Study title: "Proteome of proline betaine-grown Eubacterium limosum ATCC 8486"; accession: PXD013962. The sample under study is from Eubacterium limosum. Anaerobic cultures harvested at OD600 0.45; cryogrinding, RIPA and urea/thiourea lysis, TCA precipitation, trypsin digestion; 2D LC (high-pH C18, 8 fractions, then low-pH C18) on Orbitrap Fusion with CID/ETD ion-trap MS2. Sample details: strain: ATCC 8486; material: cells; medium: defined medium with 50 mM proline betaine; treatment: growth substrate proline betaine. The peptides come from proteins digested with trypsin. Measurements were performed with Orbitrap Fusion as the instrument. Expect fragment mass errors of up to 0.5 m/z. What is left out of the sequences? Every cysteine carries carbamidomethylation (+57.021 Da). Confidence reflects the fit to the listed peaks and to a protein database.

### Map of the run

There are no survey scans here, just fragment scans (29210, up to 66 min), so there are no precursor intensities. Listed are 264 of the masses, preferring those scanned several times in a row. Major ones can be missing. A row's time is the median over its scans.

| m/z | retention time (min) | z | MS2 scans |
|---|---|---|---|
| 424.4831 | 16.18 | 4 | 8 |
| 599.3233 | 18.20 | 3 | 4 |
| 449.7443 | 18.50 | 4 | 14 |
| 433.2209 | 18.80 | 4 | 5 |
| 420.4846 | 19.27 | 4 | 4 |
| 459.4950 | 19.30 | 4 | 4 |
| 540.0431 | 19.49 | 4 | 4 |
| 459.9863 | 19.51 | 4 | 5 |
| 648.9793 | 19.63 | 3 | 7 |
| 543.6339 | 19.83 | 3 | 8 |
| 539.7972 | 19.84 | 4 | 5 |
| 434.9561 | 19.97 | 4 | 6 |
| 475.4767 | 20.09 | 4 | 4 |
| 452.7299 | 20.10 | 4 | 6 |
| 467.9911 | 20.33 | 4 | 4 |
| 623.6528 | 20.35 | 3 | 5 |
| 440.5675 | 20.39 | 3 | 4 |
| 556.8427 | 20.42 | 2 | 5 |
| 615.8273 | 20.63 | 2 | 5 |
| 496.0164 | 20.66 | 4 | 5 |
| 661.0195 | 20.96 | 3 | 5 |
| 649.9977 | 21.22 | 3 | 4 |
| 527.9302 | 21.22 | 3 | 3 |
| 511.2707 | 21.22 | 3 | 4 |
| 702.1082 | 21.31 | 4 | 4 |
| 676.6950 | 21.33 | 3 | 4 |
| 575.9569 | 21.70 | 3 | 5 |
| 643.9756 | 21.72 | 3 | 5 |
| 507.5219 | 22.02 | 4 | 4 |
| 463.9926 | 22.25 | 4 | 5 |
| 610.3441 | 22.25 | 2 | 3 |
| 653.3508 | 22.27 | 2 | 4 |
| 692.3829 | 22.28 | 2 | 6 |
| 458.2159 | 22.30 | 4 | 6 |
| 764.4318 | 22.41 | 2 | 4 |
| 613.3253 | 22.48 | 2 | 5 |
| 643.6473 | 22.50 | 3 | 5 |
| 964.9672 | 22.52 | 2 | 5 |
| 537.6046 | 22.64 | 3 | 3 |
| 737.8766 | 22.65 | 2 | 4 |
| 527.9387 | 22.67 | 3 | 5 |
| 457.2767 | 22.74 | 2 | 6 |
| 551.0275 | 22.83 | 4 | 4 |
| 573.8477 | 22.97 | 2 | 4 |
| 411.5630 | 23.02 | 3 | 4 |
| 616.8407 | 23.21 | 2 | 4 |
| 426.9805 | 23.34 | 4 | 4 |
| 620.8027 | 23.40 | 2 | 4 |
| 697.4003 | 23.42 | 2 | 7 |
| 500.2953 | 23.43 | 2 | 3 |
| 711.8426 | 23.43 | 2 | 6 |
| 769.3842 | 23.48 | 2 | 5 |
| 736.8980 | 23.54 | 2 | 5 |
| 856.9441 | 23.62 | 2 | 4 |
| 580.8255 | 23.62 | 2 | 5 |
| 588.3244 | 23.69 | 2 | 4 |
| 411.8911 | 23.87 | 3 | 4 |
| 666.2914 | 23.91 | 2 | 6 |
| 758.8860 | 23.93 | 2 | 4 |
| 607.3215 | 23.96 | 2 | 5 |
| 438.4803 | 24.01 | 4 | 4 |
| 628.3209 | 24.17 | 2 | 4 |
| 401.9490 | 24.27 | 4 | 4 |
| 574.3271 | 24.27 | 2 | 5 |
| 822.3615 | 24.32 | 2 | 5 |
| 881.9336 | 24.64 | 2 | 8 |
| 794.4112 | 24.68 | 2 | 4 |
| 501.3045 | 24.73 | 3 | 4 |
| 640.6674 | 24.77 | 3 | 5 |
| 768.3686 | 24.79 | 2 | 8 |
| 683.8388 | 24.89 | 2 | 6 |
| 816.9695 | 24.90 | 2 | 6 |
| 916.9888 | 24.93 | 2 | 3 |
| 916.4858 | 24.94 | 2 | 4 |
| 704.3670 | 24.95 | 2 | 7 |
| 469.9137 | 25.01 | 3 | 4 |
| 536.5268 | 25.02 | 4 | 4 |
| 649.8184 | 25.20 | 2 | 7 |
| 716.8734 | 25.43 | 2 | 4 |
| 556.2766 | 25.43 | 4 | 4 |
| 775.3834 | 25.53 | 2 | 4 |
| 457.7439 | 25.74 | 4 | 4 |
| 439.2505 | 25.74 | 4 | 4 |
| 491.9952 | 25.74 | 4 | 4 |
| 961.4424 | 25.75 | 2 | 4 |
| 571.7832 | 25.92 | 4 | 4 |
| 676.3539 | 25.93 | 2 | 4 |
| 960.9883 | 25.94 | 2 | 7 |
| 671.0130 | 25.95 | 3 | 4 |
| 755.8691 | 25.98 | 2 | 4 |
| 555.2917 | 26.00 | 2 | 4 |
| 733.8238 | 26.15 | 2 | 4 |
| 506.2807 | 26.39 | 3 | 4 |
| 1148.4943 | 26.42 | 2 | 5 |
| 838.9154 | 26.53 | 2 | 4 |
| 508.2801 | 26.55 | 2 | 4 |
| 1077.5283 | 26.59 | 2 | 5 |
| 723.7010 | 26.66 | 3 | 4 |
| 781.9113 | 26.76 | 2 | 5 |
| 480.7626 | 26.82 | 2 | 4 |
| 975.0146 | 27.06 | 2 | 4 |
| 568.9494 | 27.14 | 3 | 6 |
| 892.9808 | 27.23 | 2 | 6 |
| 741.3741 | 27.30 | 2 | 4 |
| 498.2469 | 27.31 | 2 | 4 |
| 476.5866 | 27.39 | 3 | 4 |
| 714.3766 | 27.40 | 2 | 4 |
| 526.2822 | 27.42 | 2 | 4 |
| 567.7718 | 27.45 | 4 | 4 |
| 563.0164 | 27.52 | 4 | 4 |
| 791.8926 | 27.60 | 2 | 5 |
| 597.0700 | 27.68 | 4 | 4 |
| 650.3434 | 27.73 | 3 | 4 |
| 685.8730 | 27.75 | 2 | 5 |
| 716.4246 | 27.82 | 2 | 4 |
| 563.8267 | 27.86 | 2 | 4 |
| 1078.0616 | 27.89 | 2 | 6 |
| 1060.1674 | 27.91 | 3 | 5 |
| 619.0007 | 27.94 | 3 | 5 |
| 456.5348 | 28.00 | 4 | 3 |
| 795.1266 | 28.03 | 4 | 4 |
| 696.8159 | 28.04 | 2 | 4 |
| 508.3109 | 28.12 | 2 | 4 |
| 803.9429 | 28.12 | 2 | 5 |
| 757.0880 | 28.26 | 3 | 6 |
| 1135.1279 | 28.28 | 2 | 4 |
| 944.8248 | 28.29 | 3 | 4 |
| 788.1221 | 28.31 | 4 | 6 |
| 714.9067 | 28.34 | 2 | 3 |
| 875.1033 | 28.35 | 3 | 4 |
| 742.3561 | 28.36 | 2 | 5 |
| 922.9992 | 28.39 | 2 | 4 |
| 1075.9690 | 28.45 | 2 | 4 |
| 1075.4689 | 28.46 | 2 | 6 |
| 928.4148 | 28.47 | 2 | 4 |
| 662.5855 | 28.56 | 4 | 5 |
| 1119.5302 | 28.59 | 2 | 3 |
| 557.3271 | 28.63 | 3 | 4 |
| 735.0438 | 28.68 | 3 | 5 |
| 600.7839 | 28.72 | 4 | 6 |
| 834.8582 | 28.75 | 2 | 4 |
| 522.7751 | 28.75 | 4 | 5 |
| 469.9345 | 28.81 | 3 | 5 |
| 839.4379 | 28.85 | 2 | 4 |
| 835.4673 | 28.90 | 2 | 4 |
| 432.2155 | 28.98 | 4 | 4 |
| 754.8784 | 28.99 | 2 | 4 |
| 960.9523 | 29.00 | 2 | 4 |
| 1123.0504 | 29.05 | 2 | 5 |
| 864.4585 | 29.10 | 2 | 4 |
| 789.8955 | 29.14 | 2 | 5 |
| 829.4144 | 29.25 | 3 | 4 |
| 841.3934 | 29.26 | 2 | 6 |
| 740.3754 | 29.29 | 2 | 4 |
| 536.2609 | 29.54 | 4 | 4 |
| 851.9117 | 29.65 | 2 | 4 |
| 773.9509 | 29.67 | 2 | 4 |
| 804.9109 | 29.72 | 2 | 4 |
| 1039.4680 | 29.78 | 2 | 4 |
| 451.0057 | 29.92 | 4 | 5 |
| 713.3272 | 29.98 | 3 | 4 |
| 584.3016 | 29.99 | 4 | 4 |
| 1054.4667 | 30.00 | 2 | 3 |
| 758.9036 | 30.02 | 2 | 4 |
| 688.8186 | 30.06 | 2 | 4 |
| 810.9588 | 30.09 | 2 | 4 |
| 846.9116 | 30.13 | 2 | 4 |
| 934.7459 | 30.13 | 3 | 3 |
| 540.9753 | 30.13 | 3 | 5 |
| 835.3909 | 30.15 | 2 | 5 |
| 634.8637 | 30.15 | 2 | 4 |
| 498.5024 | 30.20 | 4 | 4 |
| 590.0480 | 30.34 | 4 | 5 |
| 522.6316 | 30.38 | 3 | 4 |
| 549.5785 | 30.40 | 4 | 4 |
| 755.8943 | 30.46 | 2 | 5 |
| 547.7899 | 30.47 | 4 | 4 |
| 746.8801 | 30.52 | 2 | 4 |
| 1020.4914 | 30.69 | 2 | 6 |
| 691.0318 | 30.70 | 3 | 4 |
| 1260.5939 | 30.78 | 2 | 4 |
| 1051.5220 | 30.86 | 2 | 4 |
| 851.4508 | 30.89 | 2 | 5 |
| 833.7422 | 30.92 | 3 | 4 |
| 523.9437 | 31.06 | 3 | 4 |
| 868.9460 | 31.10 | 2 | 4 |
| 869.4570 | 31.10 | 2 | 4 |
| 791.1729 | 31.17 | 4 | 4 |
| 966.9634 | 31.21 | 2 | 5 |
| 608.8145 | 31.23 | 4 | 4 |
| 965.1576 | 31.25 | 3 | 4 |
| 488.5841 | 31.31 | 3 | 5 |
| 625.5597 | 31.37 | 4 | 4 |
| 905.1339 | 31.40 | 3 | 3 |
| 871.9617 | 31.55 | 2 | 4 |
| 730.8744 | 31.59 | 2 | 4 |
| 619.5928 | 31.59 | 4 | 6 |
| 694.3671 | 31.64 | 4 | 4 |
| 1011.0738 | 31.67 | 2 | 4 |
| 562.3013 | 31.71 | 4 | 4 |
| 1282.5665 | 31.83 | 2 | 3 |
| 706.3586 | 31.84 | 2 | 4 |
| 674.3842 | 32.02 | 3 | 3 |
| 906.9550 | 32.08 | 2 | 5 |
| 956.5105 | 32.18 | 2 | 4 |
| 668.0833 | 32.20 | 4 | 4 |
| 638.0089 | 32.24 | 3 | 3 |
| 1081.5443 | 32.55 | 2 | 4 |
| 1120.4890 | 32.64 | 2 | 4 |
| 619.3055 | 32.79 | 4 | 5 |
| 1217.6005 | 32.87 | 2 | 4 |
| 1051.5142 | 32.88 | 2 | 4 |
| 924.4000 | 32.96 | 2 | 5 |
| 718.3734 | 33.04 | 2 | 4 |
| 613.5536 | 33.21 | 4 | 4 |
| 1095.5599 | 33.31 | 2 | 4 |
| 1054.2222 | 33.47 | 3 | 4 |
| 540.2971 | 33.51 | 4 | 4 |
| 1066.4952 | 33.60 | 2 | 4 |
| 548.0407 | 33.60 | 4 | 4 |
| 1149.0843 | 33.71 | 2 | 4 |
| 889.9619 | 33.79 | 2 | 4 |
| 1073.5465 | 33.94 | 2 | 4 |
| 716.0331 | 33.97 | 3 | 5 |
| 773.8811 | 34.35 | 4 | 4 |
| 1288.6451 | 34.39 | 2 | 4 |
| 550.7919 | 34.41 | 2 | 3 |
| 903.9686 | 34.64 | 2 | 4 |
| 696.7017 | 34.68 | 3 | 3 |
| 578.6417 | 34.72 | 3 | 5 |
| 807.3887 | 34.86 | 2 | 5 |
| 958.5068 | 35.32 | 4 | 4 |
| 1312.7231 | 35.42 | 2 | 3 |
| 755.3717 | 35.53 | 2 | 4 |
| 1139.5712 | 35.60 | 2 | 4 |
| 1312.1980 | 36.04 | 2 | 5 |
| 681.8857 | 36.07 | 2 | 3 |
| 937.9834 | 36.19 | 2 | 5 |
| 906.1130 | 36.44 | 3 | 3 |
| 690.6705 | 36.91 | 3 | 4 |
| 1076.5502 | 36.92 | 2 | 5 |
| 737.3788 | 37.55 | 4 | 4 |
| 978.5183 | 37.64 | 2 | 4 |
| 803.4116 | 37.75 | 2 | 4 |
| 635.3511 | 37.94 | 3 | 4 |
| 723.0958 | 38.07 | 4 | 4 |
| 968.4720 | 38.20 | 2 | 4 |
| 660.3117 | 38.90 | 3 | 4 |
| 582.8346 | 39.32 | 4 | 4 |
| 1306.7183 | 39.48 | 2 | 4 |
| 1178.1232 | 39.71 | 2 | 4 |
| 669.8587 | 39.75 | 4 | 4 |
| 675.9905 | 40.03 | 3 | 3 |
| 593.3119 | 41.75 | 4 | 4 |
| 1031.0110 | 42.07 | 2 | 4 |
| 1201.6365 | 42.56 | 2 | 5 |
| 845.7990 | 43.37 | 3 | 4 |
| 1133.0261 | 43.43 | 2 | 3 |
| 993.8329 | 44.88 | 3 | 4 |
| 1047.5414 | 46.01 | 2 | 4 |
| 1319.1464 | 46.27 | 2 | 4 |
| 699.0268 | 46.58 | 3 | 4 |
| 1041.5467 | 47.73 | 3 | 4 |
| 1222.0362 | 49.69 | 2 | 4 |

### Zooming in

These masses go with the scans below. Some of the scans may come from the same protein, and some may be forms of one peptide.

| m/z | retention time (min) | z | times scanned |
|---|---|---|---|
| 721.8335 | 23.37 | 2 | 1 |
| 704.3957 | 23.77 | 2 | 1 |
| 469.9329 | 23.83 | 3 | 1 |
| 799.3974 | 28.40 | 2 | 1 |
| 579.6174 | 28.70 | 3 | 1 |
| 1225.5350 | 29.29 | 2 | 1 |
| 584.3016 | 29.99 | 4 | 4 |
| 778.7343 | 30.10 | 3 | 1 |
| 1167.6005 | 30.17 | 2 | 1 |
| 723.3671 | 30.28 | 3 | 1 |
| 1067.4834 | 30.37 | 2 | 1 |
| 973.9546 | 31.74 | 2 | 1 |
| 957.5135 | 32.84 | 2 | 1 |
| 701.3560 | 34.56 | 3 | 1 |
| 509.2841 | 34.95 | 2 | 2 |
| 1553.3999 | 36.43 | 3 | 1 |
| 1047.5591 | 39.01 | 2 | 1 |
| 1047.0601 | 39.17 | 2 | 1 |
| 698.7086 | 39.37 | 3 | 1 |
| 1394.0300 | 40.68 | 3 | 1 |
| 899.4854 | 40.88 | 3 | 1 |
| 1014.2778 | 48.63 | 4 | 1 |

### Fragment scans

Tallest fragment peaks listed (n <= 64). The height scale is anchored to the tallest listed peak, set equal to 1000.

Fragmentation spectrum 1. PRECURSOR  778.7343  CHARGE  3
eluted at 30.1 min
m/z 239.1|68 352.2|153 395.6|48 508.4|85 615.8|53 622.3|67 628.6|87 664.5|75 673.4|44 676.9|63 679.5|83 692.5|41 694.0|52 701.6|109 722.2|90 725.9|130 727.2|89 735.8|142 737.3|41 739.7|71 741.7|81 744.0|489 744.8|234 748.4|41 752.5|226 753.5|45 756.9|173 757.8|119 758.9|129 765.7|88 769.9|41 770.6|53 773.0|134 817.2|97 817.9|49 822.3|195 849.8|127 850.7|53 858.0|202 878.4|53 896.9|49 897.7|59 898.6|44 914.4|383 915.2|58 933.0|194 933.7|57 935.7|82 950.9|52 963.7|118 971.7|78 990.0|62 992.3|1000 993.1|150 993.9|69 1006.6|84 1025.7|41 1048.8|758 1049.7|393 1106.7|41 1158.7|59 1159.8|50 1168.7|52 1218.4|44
Explained peaks: 914.4 y7+ | 701.6 y12++ | 765.7 y13++ +Q | 822.3 y14++ +L | 963.7 y17++ +VLA | 992.3 y18++ +G | 1048.8 y19++ +I | 239.1 b2+ +TH | 352.2 b3+ +I | 508.4 b5+ +GV | 692.5 b7+ +LA | 933.7 b9+ +LQ | 773.0 precursor-H2O+++ | 915.2 y7+ iso1
Shortlist:
1. THIGVLALQGSVDEHLECLSR 99%
Protein: Pyridoxal 5'-phosphate synthase subunit PdxT (pdxT, A0AAC9W1C2)

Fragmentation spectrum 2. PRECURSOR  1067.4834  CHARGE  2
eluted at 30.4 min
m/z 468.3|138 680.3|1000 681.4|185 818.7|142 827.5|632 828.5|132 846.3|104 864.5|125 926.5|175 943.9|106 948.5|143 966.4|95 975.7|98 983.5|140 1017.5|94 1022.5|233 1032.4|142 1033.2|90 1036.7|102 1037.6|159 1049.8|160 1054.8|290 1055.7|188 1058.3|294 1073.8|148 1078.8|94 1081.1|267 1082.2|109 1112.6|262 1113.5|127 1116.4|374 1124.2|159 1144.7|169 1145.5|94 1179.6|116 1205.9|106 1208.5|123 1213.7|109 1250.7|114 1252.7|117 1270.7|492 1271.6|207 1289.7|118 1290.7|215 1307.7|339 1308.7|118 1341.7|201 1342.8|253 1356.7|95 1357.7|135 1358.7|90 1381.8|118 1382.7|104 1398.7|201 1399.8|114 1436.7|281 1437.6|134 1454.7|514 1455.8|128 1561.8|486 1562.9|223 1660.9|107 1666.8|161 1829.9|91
Explained peaks: no assignments
Shortlist: no confident match

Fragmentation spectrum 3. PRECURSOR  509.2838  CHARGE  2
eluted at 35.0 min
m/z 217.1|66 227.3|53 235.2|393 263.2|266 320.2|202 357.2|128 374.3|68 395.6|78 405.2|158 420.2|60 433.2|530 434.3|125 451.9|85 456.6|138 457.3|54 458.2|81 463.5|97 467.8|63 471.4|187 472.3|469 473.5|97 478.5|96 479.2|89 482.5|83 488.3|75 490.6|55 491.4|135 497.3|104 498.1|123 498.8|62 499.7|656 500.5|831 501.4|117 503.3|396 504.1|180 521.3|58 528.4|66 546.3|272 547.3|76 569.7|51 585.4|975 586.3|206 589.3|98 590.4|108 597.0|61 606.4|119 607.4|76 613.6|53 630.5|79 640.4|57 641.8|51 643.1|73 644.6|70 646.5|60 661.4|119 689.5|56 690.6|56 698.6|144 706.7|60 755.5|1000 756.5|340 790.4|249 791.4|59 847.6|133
Explained peaks: 357.2 y3+ +PLK | 472.3 y4+ +D | 585.4 y5+ +L | 698.6 y6+ +L | 755.5 y7+ +G | 451.9 y8++ +F | 263.2 b2+ +DF | 320.2 b3+ +G | 433.2 b4+ +L | 546.3 b5+ +L | 661.4 b6+ +D | 528.4 b5-H2O+ | 235.2 a2+ | 405.2 a4+ | 500.5 precursor-H2O++ | 434.3 b4+ iso1 | 473.5 y4+ iso1 | 547.3 b5+ iso1 | 586.3 y5+ iso1 | 756.5 y7+ iso1
Shortlist:
1. DFGLLDPLK 99%
Protein: Pyridoxal 5'-phosphate synthase subunit PdxT (pdxT, A0AAC9W1C2)

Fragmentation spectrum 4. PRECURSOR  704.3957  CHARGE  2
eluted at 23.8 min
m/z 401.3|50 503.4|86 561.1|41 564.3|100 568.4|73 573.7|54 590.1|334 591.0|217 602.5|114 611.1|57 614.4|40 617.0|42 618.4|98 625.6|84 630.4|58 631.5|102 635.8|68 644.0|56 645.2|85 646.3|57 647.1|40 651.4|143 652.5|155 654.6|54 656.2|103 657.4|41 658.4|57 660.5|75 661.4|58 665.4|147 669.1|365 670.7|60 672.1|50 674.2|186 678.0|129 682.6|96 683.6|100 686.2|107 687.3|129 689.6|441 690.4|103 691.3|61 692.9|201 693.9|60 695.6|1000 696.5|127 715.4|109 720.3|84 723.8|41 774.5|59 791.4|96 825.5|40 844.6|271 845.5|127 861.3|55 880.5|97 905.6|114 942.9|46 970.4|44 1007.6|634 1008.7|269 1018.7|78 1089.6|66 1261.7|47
Explained peaks: 503.4 y5+ | 602.5 y6+ +V | 715.4 y7+ +L | 844.6 y8+ +E | 1007.6 y9+ +Y | 568.4 y10++ +K | 625.6 y11++ +N | 669.1 y12++ +S | 401.3 b4+ | 564.3 b5+ +Y | 905.6 b8+ +ELV | 1018.7 b9+ +L | 1089.6 b10+ +A | 1261.7 b12+ +TA | 631.5 b12++ | 695.6 precursor-H2O++ | 845.5 y8+ iso1 | 1008.7 y9+ iso1
Shortlist:
1. ASNKYELVLATAK 99%
Protein: DNA-directed RNA polymerase subunit omega (rpoZ, A0AAC9QUC9)

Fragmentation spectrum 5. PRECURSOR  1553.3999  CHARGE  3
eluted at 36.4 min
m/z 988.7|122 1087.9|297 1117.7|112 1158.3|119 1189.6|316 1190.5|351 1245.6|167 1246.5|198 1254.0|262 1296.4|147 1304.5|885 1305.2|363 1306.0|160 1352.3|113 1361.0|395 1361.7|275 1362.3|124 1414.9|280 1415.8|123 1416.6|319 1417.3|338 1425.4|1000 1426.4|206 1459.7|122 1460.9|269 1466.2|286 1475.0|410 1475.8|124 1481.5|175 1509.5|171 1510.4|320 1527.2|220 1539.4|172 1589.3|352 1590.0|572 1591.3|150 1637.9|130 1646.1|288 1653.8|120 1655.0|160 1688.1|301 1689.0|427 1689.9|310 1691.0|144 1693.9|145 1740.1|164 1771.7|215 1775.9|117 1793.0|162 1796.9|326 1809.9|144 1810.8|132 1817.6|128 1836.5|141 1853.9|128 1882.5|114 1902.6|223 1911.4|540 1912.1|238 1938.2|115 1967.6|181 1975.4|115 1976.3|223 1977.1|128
Explained peaks: no assignments
Shortlist: no reliable match

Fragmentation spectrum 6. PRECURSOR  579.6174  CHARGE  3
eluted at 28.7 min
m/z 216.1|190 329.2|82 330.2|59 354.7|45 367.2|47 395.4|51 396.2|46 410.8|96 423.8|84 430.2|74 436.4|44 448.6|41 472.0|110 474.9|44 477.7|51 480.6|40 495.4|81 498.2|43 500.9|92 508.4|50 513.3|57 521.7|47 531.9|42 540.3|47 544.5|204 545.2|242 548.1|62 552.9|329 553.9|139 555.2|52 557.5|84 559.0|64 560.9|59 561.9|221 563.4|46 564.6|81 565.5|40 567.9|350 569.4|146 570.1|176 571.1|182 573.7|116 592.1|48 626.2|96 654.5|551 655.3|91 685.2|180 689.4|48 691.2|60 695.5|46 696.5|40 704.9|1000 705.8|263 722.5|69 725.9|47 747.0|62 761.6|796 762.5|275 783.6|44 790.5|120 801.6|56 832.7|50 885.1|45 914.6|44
Explained peaks: 500.9 y7++ | 544.5 y8++ +S | 626.2 y9++ +Y | 654.5 y10++ +G | 704.9 y11++ +T | 761.6 y12++ +I | 216.1 b2+ +TN | 329.2 b3+ +I | 430.2 b4+ +T | 573.7 precursor-H2O+++
Shortlist:
1. TNITGYSYEPWHIR 99%
Protein: M15 family metallopeptidase (PTZ04_04305, A0ABT5UKN2)

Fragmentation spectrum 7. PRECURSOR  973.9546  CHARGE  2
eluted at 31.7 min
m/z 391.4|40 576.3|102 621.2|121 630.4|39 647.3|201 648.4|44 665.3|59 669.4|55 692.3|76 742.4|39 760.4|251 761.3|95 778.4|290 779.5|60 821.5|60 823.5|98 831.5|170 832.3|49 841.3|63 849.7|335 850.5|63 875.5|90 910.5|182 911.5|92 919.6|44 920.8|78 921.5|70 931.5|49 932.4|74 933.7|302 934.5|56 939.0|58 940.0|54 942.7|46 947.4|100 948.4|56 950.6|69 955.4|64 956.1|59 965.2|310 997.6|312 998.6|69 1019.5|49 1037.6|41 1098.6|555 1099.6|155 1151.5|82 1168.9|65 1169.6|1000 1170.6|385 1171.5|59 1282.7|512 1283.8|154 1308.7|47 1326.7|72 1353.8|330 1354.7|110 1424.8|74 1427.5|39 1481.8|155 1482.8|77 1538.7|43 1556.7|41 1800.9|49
Explained peaks: 391.4 y3+ +MIK | 621.2 y5+ +TE | 692.3 y6+ +A | 823.5 y7+ +M | 910.5 y8+ +S | 997.6 y9+ +S | 1098.6 y10+ +T | 1169.6 y11+ +A | 1282.7 y12+ +I | 1353.8 y13+ +A | 1424.8 y14+ +A | 1481.8 y15+ +G | 665.3 b7+ | 778.4 b8+ +I | 950.6 b10+ +AT | 1037.6 b11+ +S | 1326.7 b14+ +SMA | 1556.7 b16+ +TE | 1800.9 b18+ +MI | 1151.5 y11-H2O+ | 576.3 b6-H2O+ | 647.3 b7-H2O+ | 760.4 b8-H2O+ | 831.5 b9-H2O+ | 932.4 b10-H2O+ | 1019.5 b11-H2O+ | 1308.7 b14-H2O+ | 1538.7 b16-H2O+ | 849.7 y17++ or b9+ | 965.2 precursor-H2O++ | 648.4 b7-H2O+ iso1 | 761.3 b8-H2O+ iso1 | 779.5 b8+ iso1 | 832.3 b9-H2O+ iso1 | 911.5 y8+ iso1 | 998.6 y9+ iso1 | 1099.6 y10+ iso1 | 1170.6 y11+ iso1 | 1283.8 y12+ iso1 | 1354.7 y13+ iso1 | 1482.8 y15+ iso1
Shortlist:
1. TFGCGAAIATSSMATEMIK 99%
Protein: Iron-sulfur cluster assembly scaffold protein NifU (B2M23_07705, A0AAC9QTJ5)

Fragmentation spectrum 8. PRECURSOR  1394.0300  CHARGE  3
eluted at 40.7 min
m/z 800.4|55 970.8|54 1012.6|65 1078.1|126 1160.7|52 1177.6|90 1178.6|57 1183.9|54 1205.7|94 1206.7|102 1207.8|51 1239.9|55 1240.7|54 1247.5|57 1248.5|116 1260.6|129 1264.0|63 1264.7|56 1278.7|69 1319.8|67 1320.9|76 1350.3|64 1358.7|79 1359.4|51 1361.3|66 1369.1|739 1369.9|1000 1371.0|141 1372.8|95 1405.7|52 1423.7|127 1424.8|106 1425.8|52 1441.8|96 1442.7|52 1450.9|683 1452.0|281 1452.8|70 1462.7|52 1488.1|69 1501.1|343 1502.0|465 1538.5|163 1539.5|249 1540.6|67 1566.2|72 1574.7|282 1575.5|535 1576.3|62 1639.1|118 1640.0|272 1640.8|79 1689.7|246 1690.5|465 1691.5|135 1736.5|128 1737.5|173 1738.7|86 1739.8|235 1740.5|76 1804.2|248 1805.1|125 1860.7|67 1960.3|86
Explained peaks: no assignments
Shortlist: no peptide assigned

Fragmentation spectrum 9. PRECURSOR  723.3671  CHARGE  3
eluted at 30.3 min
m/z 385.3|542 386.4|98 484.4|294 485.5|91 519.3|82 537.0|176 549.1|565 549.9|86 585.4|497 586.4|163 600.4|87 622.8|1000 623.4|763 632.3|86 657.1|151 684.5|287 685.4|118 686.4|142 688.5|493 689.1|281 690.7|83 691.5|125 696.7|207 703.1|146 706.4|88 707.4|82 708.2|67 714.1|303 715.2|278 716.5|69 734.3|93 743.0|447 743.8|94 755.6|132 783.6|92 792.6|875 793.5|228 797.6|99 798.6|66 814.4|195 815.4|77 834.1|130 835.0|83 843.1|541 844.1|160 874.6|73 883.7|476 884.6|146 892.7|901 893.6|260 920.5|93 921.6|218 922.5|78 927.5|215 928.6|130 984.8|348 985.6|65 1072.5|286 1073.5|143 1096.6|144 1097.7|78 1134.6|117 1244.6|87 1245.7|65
Explained peaks: 385.3 y3+ +PLR | 484.4 y4+ +V | 585.4 y5+ +T | 684.5 y6+ +V | 797.6 y7+ +L | 1096.6 y10+ +PSD | 549.1 y10++ | 1072.5 b9+ | 537.0 b9++ | 743.0 b13++ | 792.6 b14++ +V | 843.1 b15++ +T | 892.7 b16++ +V | 783.6 b14-H2O++ | 834.1 b15-H2O++ | 883.7 b16-H2O++ | 386.4 y3+ iso1 | 485.5 y4+ iso1 | 586.4 y5+ iso1 | 685.4 y6+ iso1 | 798.6 y7+ iso1 | 1073.5 b9+ iso1 | 1097.7 y10+ iso1
Shortlist:
1. THELPSDYEPSDLVTVPLR 90%
Protein: M15 family metallopeptidase (PTZ04_04305, A0ABT5UKN2)

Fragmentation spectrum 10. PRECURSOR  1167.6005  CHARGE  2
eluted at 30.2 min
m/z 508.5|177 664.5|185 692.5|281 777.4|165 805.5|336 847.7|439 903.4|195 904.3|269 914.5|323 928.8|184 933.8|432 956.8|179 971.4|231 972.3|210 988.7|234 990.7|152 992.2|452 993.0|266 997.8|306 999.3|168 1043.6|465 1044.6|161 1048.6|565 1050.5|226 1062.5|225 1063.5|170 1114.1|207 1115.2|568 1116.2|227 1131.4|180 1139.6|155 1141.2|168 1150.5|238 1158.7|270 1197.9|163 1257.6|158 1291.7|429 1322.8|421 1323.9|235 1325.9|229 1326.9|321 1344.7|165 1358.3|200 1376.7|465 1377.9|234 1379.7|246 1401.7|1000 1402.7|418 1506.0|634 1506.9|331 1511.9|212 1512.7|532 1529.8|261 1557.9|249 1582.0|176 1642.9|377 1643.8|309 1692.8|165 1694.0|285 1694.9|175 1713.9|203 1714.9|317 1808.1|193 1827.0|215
Same neutral mass as scan 1, at another charge and at about the same time. Recurring here: scan 1's b5+, b7+, b9+, y7+, y18++ and y19++.
Explained peaks: 777.4 y6+ | 914.5 y7+ +H | 1043.6 y8+ +E | 1257.6 y10+ +VD | 1344.7 y11+ +S | 1401.7 y12+ +G | 1529.8 y13+ +Q | 1642.9 y14+ +L | 1713.9 y15+ +A | 1827.0 y16+ +L | 992.2 y18++ +GV | 1048.6 y19++ +I | 508.5 b5+ | 692.5 b7+ +LA | 805.5 b8+ +L | 933.8 b9+ +Q | 990.7 b10+ +G | 1291.7 b13+ +SVD | 1557.9 b15+ +EH | 1512.7 y13-NH3+ | 664.5 y5+ or a7+ | 1044.6 y8+ iso1 | 1402.7 y12+ iso1 | 1643.8 y14+ iso1
Shortlist:
1. THIGVLALQGSVDEHLECLSR 99%
Protein: Pyridoxal 5'-phosphate synthase subunit PdxT (pdxT, A0AAC9W1C2)

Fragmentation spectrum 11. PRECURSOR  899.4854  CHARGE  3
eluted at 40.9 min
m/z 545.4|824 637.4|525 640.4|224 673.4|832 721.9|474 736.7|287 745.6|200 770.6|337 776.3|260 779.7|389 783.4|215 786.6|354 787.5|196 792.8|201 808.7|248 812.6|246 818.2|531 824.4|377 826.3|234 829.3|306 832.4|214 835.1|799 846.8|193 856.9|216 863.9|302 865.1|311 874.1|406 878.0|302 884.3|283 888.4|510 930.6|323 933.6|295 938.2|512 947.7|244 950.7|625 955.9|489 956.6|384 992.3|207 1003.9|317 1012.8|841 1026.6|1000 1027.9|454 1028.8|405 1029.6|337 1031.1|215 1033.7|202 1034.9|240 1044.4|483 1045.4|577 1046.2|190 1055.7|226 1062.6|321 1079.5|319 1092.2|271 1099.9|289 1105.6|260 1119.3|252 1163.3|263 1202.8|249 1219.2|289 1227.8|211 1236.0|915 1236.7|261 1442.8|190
Explained peaks: 545.4 y5+ | 673.4 y6+ +Q | 786.6 y7+ +I | 874.1 y15++ | 930.6 y16++ +L | 1236.0 y22++ | 950.7 b9+ | 1079.5 b10+ +E | 835.1 b15++ | 955.9 b17++ +EI | 1012.8 b18++ +I | 1219.2 b22++ | 826.3 b15-H2O++ | 787.5 y7+ iso1
Shortlist:
1. LIPVLAETLEECSNVEIIQGDILK 90%
Protein: Ribosomal RNA small subunit methyltransferase A (rsmA, A0AAC9W2G6)

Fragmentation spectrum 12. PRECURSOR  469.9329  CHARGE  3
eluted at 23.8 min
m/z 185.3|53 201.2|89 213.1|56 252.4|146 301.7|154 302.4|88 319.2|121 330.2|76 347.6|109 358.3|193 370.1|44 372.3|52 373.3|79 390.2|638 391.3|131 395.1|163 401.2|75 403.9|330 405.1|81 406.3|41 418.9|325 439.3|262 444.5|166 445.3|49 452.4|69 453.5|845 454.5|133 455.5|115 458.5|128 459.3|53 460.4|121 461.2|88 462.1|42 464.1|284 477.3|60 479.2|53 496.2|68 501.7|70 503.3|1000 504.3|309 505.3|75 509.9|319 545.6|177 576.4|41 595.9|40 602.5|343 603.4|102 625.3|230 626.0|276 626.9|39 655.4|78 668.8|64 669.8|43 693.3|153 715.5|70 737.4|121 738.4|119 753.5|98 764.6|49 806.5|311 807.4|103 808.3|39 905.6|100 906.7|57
Same neutral mass as scan 4, at another charge and at about the same time. Recurring here: that scan's b4+, b8+, y5+, y6+, y7+, y11++ and y12++.
Explained peaks: 319.2 y3+ +TAK | 390.2 y4+ +A | 503.3 y5+ +L | 252.4 y5++ | 602.5 y6+ +V | 301.7 y6++ | 715.5 y7+ +L | 358.3 y7++ | 625.3 y11++ | 668.8 y12++ +S | 401.2 b4+ | 693.3 b6+ +YE | 347.6 b6++ | 806.5 b7+ +L | 403.9 b7++ | 905.6 b8+ +V | 453.5 b8++ | 509.9 b9++ +L | 545.6 b10++ +A | 595.9 b11++ +T | 372.3 y4-H2O+ | 201.2 b4++ or y2-NH3+ | 464.1 precursor-H2O+++ | 391.3 y4+ iso1 | 603.4 y6+ iso1 | 807.4 b7+ iso1 | 906.7 b8+ iso1
Shortlist:
1. ASNKYELVLATAK 99%
Protein: DNA-directed RNA polymerase subunit omega (rpoZ, A0AAC9QUC9)

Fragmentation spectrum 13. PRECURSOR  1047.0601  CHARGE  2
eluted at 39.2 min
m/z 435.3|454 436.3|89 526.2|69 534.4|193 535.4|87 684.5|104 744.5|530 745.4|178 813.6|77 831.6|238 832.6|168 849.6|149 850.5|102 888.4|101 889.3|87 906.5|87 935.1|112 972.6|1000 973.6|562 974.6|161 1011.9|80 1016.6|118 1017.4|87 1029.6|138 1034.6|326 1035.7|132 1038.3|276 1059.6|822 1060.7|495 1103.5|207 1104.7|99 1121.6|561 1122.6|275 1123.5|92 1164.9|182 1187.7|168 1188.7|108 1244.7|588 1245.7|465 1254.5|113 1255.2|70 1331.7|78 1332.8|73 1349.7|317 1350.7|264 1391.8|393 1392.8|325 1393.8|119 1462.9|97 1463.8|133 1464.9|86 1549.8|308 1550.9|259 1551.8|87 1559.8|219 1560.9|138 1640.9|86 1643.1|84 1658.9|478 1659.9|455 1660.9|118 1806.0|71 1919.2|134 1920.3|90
Explained peaks: 435.3 y3+ +FIR | 534.4 y4+ +V | 744.5 y6+ +PL | 972.6 y8+ +PM | 1059.6 y9+ +S | 1187.7 y10+ +Q | 1244.7 y11+ +G | 1391.8 y12+ +F | 1462.9 y13+ +A | 1549.8 y14+ +S | 849.6 b8+ | 906.5 b9+ +G | 1034.6 b10+ +Q | 1121.6 b11+ +S | 1349.7 b13+ +PM | 1559.8 b15+ +PL | 1658.9 b16+ +V | 1806.0 b17+ +F | 1919.2 b18+ +I | 526.2 b5-H2O+ | 684.5 b7-H2O+ | 831.6 b8-H2O+ | 888.4 b9-H2O+ | 1016.6 b10-H2O+ | 1103.5 b11-H2O+ | 1331.7 b13-H2O+ | 1640.9 b16-H2O+ | 1038.3 precursor-H2O++ | 436.3 y3+ iso1 | 535.4 y4+ iso1 | 745.4 y6+ iso1 | 850.5 b8+ iso1 | 973.6 y8+ iso1 | 1017.4 b10-H2O+ iso1 | 1035.7 b10+ iso1 | 1060.7 y9+ iso1 | 1104.7 b11-H2O+ iso1 | 1122.6 b11+ iso1 | 1188.7 y10+ iso1 | 1245.7 y11+ iso1 | 1350.7 b13+ iso1 | 1392.8 y12+ iso1 | 1550.9 y14+ iso1 | 1560.9 b15+ iso1 | 1659.9 b16+ iso1 | 1920.3 b18+ iso1
Shortlist:
1. TSEIISAFGQSPMPLVFIR 99%
Protein: Pyridoxal 5'-phosphate synthase subunit PdxT (pdxT, A0AAC9W1C2)

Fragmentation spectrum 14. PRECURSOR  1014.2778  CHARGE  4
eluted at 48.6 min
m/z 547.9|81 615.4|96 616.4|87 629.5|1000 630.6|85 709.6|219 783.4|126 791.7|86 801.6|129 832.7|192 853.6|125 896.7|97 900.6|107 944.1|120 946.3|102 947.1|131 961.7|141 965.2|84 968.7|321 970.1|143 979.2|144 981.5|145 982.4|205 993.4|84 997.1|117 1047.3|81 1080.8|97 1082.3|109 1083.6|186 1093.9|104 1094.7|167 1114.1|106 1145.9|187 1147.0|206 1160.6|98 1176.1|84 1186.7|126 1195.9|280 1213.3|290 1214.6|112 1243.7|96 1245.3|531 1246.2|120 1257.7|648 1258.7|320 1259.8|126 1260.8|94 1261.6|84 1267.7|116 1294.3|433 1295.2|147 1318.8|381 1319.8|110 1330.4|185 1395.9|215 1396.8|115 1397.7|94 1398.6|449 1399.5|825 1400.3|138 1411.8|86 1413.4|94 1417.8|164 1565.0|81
Explained peaks: no assignments
Shortlist: unknown

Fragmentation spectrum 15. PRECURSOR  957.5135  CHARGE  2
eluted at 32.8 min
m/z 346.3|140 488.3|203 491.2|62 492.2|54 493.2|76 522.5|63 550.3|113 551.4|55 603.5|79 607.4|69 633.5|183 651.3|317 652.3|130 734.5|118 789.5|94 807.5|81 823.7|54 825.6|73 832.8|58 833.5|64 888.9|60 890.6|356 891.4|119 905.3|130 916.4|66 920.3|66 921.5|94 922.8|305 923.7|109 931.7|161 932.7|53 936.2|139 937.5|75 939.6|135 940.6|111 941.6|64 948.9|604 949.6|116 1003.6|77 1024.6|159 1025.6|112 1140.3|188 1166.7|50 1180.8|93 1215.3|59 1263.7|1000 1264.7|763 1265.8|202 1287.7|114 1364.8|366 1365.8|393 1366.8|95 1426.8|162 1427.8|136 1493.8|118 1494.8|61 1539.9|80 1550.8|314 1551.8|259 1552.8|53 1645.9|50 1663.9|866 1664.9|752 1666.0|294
Explained peaks: 488.3 y4+ | 603.5 y5+ +D | 734.5 y6+ +M | 833.5 y7+ +V | 890.6 y8+ +G | 1003.6 y9+ +L | 1166.7 y10+ +Y | 1263.7 y11+ +P | 1364.8 y12+ +T | 1493.8 y13+ +E | 1550.8 y14+ +G | 1663.9 y15+ +L | 888.9 y16++ +I | 550.3 b5+ | 651.3 b6+ +T | 1024.6 b9+ +PYL | 1180.8 b11+ +GV | 1426.8 b13+ +MD | 1539.9 b14+ +I | 1645.9 y15-H2O+ | 346.3 b3-H2O+ | 633.5 b6-H2O+ | 948.9 precursor-H2O++ | 551.4 b5+ iso1 | 652.3 b6+ iso1 | 891.4 y8+ iso1 | 1025.6 b9+ iso1 | 1264.7 y11+ iso1 | 1365.8 y12+ iso1 | 1427.8 b13+ iso1 | 1494.8 y13+ iso1 | 1551.8 y14+ iso1 | 1664.9 y15+ iso1
Shortlist:
1. HILGETPYLGVMDITVR 99%
Protein: Pyridoxal 5'-phosphate synthase subunit PdxT (pdxT, A0AAC9W1C2)

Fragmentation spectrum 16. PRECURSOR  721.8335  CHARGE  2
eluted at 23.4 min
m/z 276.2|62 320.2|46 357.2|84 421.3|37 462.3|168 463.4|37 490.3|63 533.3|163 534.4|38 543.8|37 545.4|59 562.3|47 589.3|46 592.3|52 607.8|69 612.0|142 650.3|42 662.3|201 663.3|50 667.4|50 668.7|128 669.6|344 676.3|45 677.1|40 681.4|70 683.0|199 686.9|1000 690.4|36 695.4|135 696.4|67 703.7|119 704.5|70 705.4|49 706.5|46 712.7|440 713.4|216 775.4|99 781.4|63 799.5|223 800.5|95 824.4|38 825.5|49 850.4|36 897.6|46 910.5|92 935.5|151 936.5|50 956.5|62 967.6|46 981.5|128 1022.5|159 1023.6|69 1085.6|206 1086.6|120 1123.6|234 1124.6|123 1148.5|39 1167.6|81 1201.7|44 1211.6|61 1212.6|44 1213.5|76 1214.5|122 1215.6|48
Explained peaks: 276.2 y2+ +TR | 462.3 y4+ +GE | 533.3 y5+ +A | 662.3 y6+ +E | 775.4 y7+ +I | 935.5 y8+ +C | 1022.5 y9+ +S | 1123.6 y10+ +T | 562.3 y10++ | 612.0 y11++ +V | 320.2 b3+ +GYV | 421.3 b4+ +T | 781.4 b7+ +SCI | 910.5 b8+ +E | 981.5 b9+ +A | 1167.6 b11+ +GE | 490.3 b5-H2O+ | 650.3 b6-H2O+ | 712.7 precursor-H2O++ | 463.4 y4+ iso1 | 534.4 y5+ iso1 | 663.3 y6+ iso1 | 936.5 y8+ iso1 | 1023.6 y9+ iso1 | 1124.6 y10+ iso1
Shortlist:
1. GYVTSCIEAGETR 99%
Protein: N-acetyltransferase (B2M23_14275, A0AAC9QVQ6)

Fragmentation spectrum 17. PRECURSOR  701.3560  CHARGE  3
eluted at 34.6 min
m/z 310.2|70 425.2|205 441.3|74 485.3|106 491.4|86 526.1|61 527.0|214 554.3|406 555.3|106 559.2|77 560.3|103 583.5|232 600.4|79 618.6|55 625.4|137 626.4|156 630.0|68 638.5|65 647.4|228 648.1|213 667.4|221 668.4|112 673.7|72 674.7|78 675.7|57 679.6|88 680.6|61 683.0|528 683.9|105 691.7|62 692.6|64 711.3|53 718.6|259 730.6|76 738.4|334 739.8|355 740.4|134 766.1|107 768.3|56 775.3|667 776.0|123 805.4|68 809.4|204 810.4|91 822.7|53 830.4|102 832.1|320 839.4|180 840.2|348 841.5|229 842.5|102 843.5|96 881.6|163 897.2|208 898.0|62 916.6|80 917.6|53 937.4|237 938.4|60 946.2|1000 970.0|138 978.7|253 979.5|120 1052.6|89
Explained peaks: 310.2 y2+ +YK | 425.2 y3+ +D | 554.3 y4+ +E | 667.4 y5+ +I | 738.4 y6+ +A | 809.4 y7+ +A | 937.4 y8+ +Q | 491.4 b9++ | 1052.6 b10+ +A | 527.0 b10++ | 583.5 b11++ +I | 647.4 b12++ +Q | 683.0 b13++ +A | 718.6 b14++ +A | 775.3 b15++ +I | 839.4 b16++ +E | 897.2 b17++ +D | 978.7 b18++ +Y | 638.5 b12-H2O++ | 766.1 b15-H2O++ | 555.3 y4+ iso1 | 668.4 y5+ iso1 | 810.4 y7+ iso1 | 938.4 y8+ iso1
Shortlist:
1. IHCSVLAAEAIQAAIEDYK 99%
Protein: Iron-sulfur cluster assembly scaffold protein NifU (B2M23_07705, A0AAC9QTJ5)

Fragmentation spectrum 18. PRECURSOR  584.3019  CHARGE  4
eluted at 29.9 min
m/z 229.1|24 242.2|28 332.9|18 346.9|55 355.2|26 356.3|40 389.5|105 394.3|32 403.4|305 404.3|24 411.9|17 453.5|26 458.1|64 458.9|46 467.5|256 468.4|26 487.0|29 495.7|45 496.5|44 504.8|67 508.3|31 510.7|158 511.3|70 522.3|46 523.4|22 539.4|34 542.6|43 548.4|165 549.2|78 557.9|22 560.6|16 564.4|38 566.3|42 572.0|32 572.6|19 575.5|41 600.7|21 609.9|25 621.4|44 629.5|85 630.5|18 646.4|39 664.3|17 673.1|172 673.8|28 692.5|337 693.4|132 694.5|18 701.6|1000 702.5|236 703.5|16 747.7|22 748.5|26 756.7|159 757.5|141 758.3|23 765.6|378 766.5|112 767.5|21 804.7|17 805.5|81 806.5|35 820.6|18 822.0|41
Same neutral mass as scan 1, at another charge and at about the same time. The peaks in common include that scan's b5+, b7+, y12++, y13++ and y14++.
Explained peaks: 389.5 y6++ | 629.5 y10++ | 673.1 y11++ +S | 701.6 y12++ +G | 765.6 y13++ +Q | 510.7 y13+++ | 822.0 y14++ +L | 548.4 y14+++ | 508.3 b5+ | 621.4 b6+ +L | 692.5 b7+ +A | 805.5 b8+ +L | 403.4 b8++ | 467.5 b9++ +Q | 539.4 b11++ +GS | 693.4 b7+ iso1 | 806.5 b8+ iso1
Shortlist:
1. THIGVLALQGSVDEHLECLSR 99%
Protein: Pyridoxal 5'-phosphate synthase subunit PdxT (pdxT, A0AAC9W1C2)

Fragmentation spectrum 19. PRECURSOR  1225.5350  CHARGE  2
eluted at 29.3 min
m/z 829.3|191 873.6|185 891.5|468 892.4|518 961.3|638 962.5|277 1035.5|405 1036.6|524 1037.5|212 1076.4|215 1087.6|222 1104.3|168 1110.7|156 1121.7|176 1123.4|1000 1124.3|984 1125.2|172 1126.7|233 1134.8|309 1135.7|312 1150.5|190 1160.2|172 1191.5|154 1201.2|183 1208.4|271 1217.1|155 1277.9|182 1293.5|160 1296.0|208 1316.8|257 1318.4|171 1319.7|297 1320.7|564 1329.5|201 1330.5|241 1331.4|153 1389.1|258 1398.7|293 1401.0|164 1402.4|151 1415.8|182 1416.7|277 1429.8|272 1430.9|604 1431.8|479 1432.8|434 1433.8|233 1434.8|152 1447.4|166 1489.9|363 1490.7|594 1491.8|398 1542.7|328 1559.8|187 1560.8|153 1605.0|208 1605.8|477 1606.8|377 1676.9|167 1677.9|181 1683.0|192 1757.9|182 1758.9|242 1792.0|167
Explained peaks: 891.5 y8+ | 1035.5 y10+ +GS | 1134.8 y11+ +V | 1319.7 y13+ +GQ | 1489.9 y15+ +GI | 1605.0 y16+ +N[+0.9840] | 961.3 b9+ | 1316.8 b13+ | 1559.8 b16+ +VGS | 829.3 b8-NH3+ | 1398.7 b14-NH3+ | 1415.8 b14+ or y14-NH3+ | 1560.8 b16+ iso1
Shortlist:
1. NVGEMEDAN[+0.9840]GIGQVGSPACGDIMK 60%
2. NVGEMEDANGIGQ[+0.9840]VGSPACGDIMK 15%
3. other 25%
Positional isomers that this scan does not fully resolve.
Protein: Iron-sulfur cluster assembly scaffold protein NifU (B2M23_07705, A0AAC9QTJ5), if the peptide is right

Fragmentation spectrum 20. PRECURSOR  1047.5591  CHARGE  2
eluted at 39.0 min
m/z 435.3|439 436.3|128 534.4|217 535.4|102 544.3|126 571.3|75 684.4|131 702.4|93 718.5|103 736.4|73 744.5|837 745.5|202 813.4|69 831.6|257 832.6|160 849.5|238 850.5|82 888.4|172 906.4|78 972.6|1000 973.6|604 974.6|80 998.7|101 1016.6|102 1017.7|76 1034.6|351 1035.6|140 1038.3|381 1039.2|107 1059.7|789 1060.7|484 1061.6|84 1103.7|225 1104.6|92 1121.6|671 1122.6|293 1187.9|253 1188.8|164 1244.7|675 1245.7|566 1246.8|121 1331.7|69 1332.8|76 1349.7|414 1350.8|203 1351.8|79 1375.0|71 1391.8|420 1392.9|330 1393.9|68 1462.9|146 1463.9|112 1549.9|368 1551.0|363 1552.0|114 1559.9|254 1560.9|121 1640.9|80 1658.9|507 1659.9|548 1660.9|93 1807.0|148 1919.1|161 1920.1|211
Explained peaks: 435.3 y3+ +FIR | 534.4 y4+ +V | 744.5 y6+ +PL | 972.6 y8+ +PM | 1059.7 y9+ +S | 1244.7 y11+ +GQ | 1391.8 y12+ +F | 1462.9 y13+ +A | 1549.9 y14+ +S | 544.3 b5+ | 702.4 b7+ +SA | 849.5 b8+ +F | 906.4 b9+ +G | 1034.6 b10+ +Q | 1121.6 b11+ +S | 1349.7 b13+ +PM | 1559.9 b15+ +PL | 1658.9 b16+ +V | 1919.1 b18+ +FI | 684.4 b7-H2O+ | 831.6 b8-H2O+ | 1016.6 b10-H2O+ | 1103.7 b11-H2O+ | 1331.7 b13-H2O+ | 1332.8 b13-NH3+ | 1640.9 b16-H2O+ | 888.4 b9-H2O+ or y16++ | 1038.3 precursor-H2O++ | 436.3 y3+ iso1 | 535.4 y4+ iso1 | 745.5 y6+ iso1 | 832.6 b8-H2O+ iso1 | 850.5 b8+ iso1 | 973.6 y8+ iso1 | 1035.6 b10+ iso1 | 1060.7 y9+ iso1 | 1122.6 b11+ iso1 | 1245.7 y11+ iso1 | 1350.8 b13+ iso1 | 1392.9 y12+ iso1 | 1463.9 y13+ iso1 | 1551.0 y14+ iso1 | 1560.9 b15+ iso1 | 1659.9 b16+ iso1 | 1920.1 b18+ iso1
Shortlist:
1. TSEIISAFGQSPMPLVFIR via the M+1 peak 99%
Protein: Pyridoxal 5'-phosphate synthase subunit PdxT (pdxT, A0AAC9W1C2)

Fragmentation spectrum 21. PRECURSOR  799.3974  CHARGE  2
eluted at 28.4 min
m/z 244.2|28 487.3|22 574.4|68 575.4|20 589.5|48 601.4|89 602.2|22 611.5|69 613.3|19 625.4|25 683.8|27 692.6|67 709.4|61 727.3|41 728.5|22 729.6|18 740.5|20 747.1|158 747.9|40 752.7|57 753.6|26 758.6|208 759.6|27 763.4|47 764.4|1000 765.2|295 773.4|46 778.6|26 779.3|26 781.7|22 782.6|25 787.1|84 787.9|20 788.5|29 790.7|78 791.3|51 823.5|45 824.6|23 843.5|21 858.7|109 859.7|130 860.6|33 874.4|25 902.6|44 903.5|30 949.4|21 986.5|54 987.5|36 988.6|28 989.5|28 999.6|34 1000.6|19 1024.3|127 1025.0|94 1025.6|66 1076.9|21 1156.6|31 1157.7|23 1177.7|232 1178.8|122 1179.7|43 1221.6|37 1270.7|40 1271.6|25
Explained peaks: 613.3 y5+ | 727.3 y6+ +N | 986.5 y8+ +QM | 1156.6 y10+ +GL | 1270.7 y11+ +N | 740.5 b7+ | 709.4 y6-H2O+ | 728.5 y6+ iso1 | 987.5 y8+ iso1 | 1157.7 y10+ iso1 | 1271.6 y11+ iso1
Shortlist:
1. TLINGLQMNTDYSK 90%
Protein: Ribosomal RNA small subunit methyltransferase A (rsmA, A0AAC9W2G6)

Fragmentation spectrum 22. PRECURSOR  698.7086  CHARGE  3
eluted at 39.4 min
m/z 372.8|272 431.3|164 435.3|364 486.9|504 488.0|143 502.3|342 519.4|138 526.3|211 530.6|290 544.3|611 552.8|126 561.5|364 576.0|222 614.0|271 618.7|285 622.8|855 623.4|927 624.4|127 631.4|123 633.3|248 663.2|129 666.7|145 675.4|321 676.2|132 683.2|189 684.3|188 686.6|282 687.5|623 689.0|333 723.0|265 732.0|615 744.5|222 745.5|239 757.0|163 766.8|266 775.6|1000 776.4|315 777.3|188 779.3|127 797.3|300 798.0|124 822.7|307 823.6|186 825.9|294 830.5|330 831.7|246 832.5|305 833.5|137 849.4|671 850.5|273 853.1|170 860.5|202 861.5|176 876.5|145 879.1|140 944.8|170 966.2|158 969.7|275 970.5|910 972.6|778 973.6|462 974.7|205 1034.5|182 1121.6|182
Explained peaks: 435.3 y3+ +FIR | 744.5 y6+ +PLV | 372.8 y6++ | 972.6 y8+ +PM | 486.9 y8++ | 530.6 y9++ +S | 622.8 y11++ +GQ | 732.0 y13++ +AF | 775.6 y14++ +S | 431.3 b4+ | 544.3 b5+ +I | 631.4 b6+ +S | 849.4 b8+ +AF | 1034.5 b10+ +GQ | 1121.6 b11+ +S | 561.5 b11++ | 675.4 b13++ +PM | 526.3 b5-H2O+ | 850.5 b8+ iso1 | 973.6 y8+ iso1
Shortlist:
1. TSEIISAFGQSPMPLVFIR via the M+1 peak 90%
Protein: Pyridoxal 5'-phosphate synthase subunit PdxT (pdxT, A0AAC9W1C2)

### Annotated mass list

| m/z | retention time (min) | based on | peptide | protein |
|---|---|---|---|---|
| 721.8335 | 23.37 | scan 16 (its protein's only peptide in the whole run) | GYVTSCIEAGETR | N-acetyltransferase (A0AAC9QVQ6) (rests on one peptide) |
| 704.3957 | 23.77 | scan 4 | ASNKYELVLATAK | rpoZ |
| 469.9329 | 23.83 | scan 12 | ASNKYELVLATAK | rpoZ |
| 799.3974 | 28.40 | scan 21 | TLINGLQMNTDYSK | rsmA |
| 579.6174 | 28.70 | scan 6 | TNITGYSYEPWHIR | M15 family metallopeptidase (A0ABT5UKN2) |
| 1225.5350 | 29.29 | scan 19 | NVGEMEDAN[+0.9840]GIGQVGSPACGDIMK (uncertain) | Iron-sulfur cluster assembly scaffold protein NifU (A0AAC9QTJ5), if the peptide is right |
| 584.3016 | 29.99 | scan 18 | THIGVLALQGSVDEHLECLSR | pdxT |
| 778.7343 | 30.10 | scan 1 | THIGVLALQGSVDEHLECLSR | pdxT |
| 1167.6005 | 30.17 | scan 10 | THIGVLALQGSVDEHLECLSR | pdxT |
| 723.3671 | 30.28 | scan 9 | THELPSDYEPSDLVTVPLR | M15 family metallopeptidase (A0ABT5UKN2) |
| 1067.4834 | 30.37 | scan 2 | unknown | - |
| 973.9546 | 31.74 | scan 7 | TFGCGAAIATSSMATEMIK | Iron-sulfur cluster assembly scaffold protein NifU (A0AAC9QTJ5) |
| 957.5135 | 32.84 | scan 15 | HILGETPYLGVMDITVR | pdxT |
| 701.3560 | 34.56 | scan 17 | IHCSVLAAEAIQAAIEDYK | Iron-sulfur cluster assembly scaffold protein NifU (A0AAC9QTJ5) |
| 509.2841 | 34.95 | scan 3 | DFGLLDPLK | pdxT |
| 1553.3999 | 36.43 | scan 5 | unknown | - |
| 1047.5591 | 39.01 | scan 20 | TSEIISAFGQSPMPLVFIR via the M+1 peak | pdxT |
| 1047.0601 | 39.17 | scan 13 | TSEIISAFGQSPMPLVFIR | pdxT |
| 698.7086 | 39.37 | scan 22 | TSEIISAFGQSPMPLVFIR via the M+1 peak | pdxT |
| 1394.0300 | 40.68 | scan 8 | unknown | - |
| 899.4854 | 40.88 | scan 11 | LIPVLAETLEECSNVEIIQGDILK | rsmA |
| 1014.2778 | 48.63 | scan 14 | unknown | - |

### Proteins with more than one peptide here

- Scans 1, 3, 10, 13, 15, 18, 20 and 22: 4 peptides of Pyridoxal 5'-phosphate synthase subunit PdxT (pdxT, A0AAC9W1C2). These scans cover residues 9-29, 65-73, 95-111 and 124-142 of its 211 residues.
- Scans 6 and 9: 2 peptides of M15 family metallopeptidase (PTZ04_04305, A0ABT5UKN2). These scans cover residues 89-107 and 224-237 of its 262 residues.
- Scans 7 and 17: 2 peptides of Iron-sulfur cluster assembly scaffold protein NifU (B2M23_07705, A0AAC9QTJ5). These scans cover residues 58-76 and 103-121 of its 126 residues. Scan 19 may belong here too.
- Scans 11 and 21: 2 peptides of Ribosomal RNA small subunit methyltransferase A (rsmA, A0AAC9W2G6). These scans cover residues 81-104 and 236-249 of its 285 residues.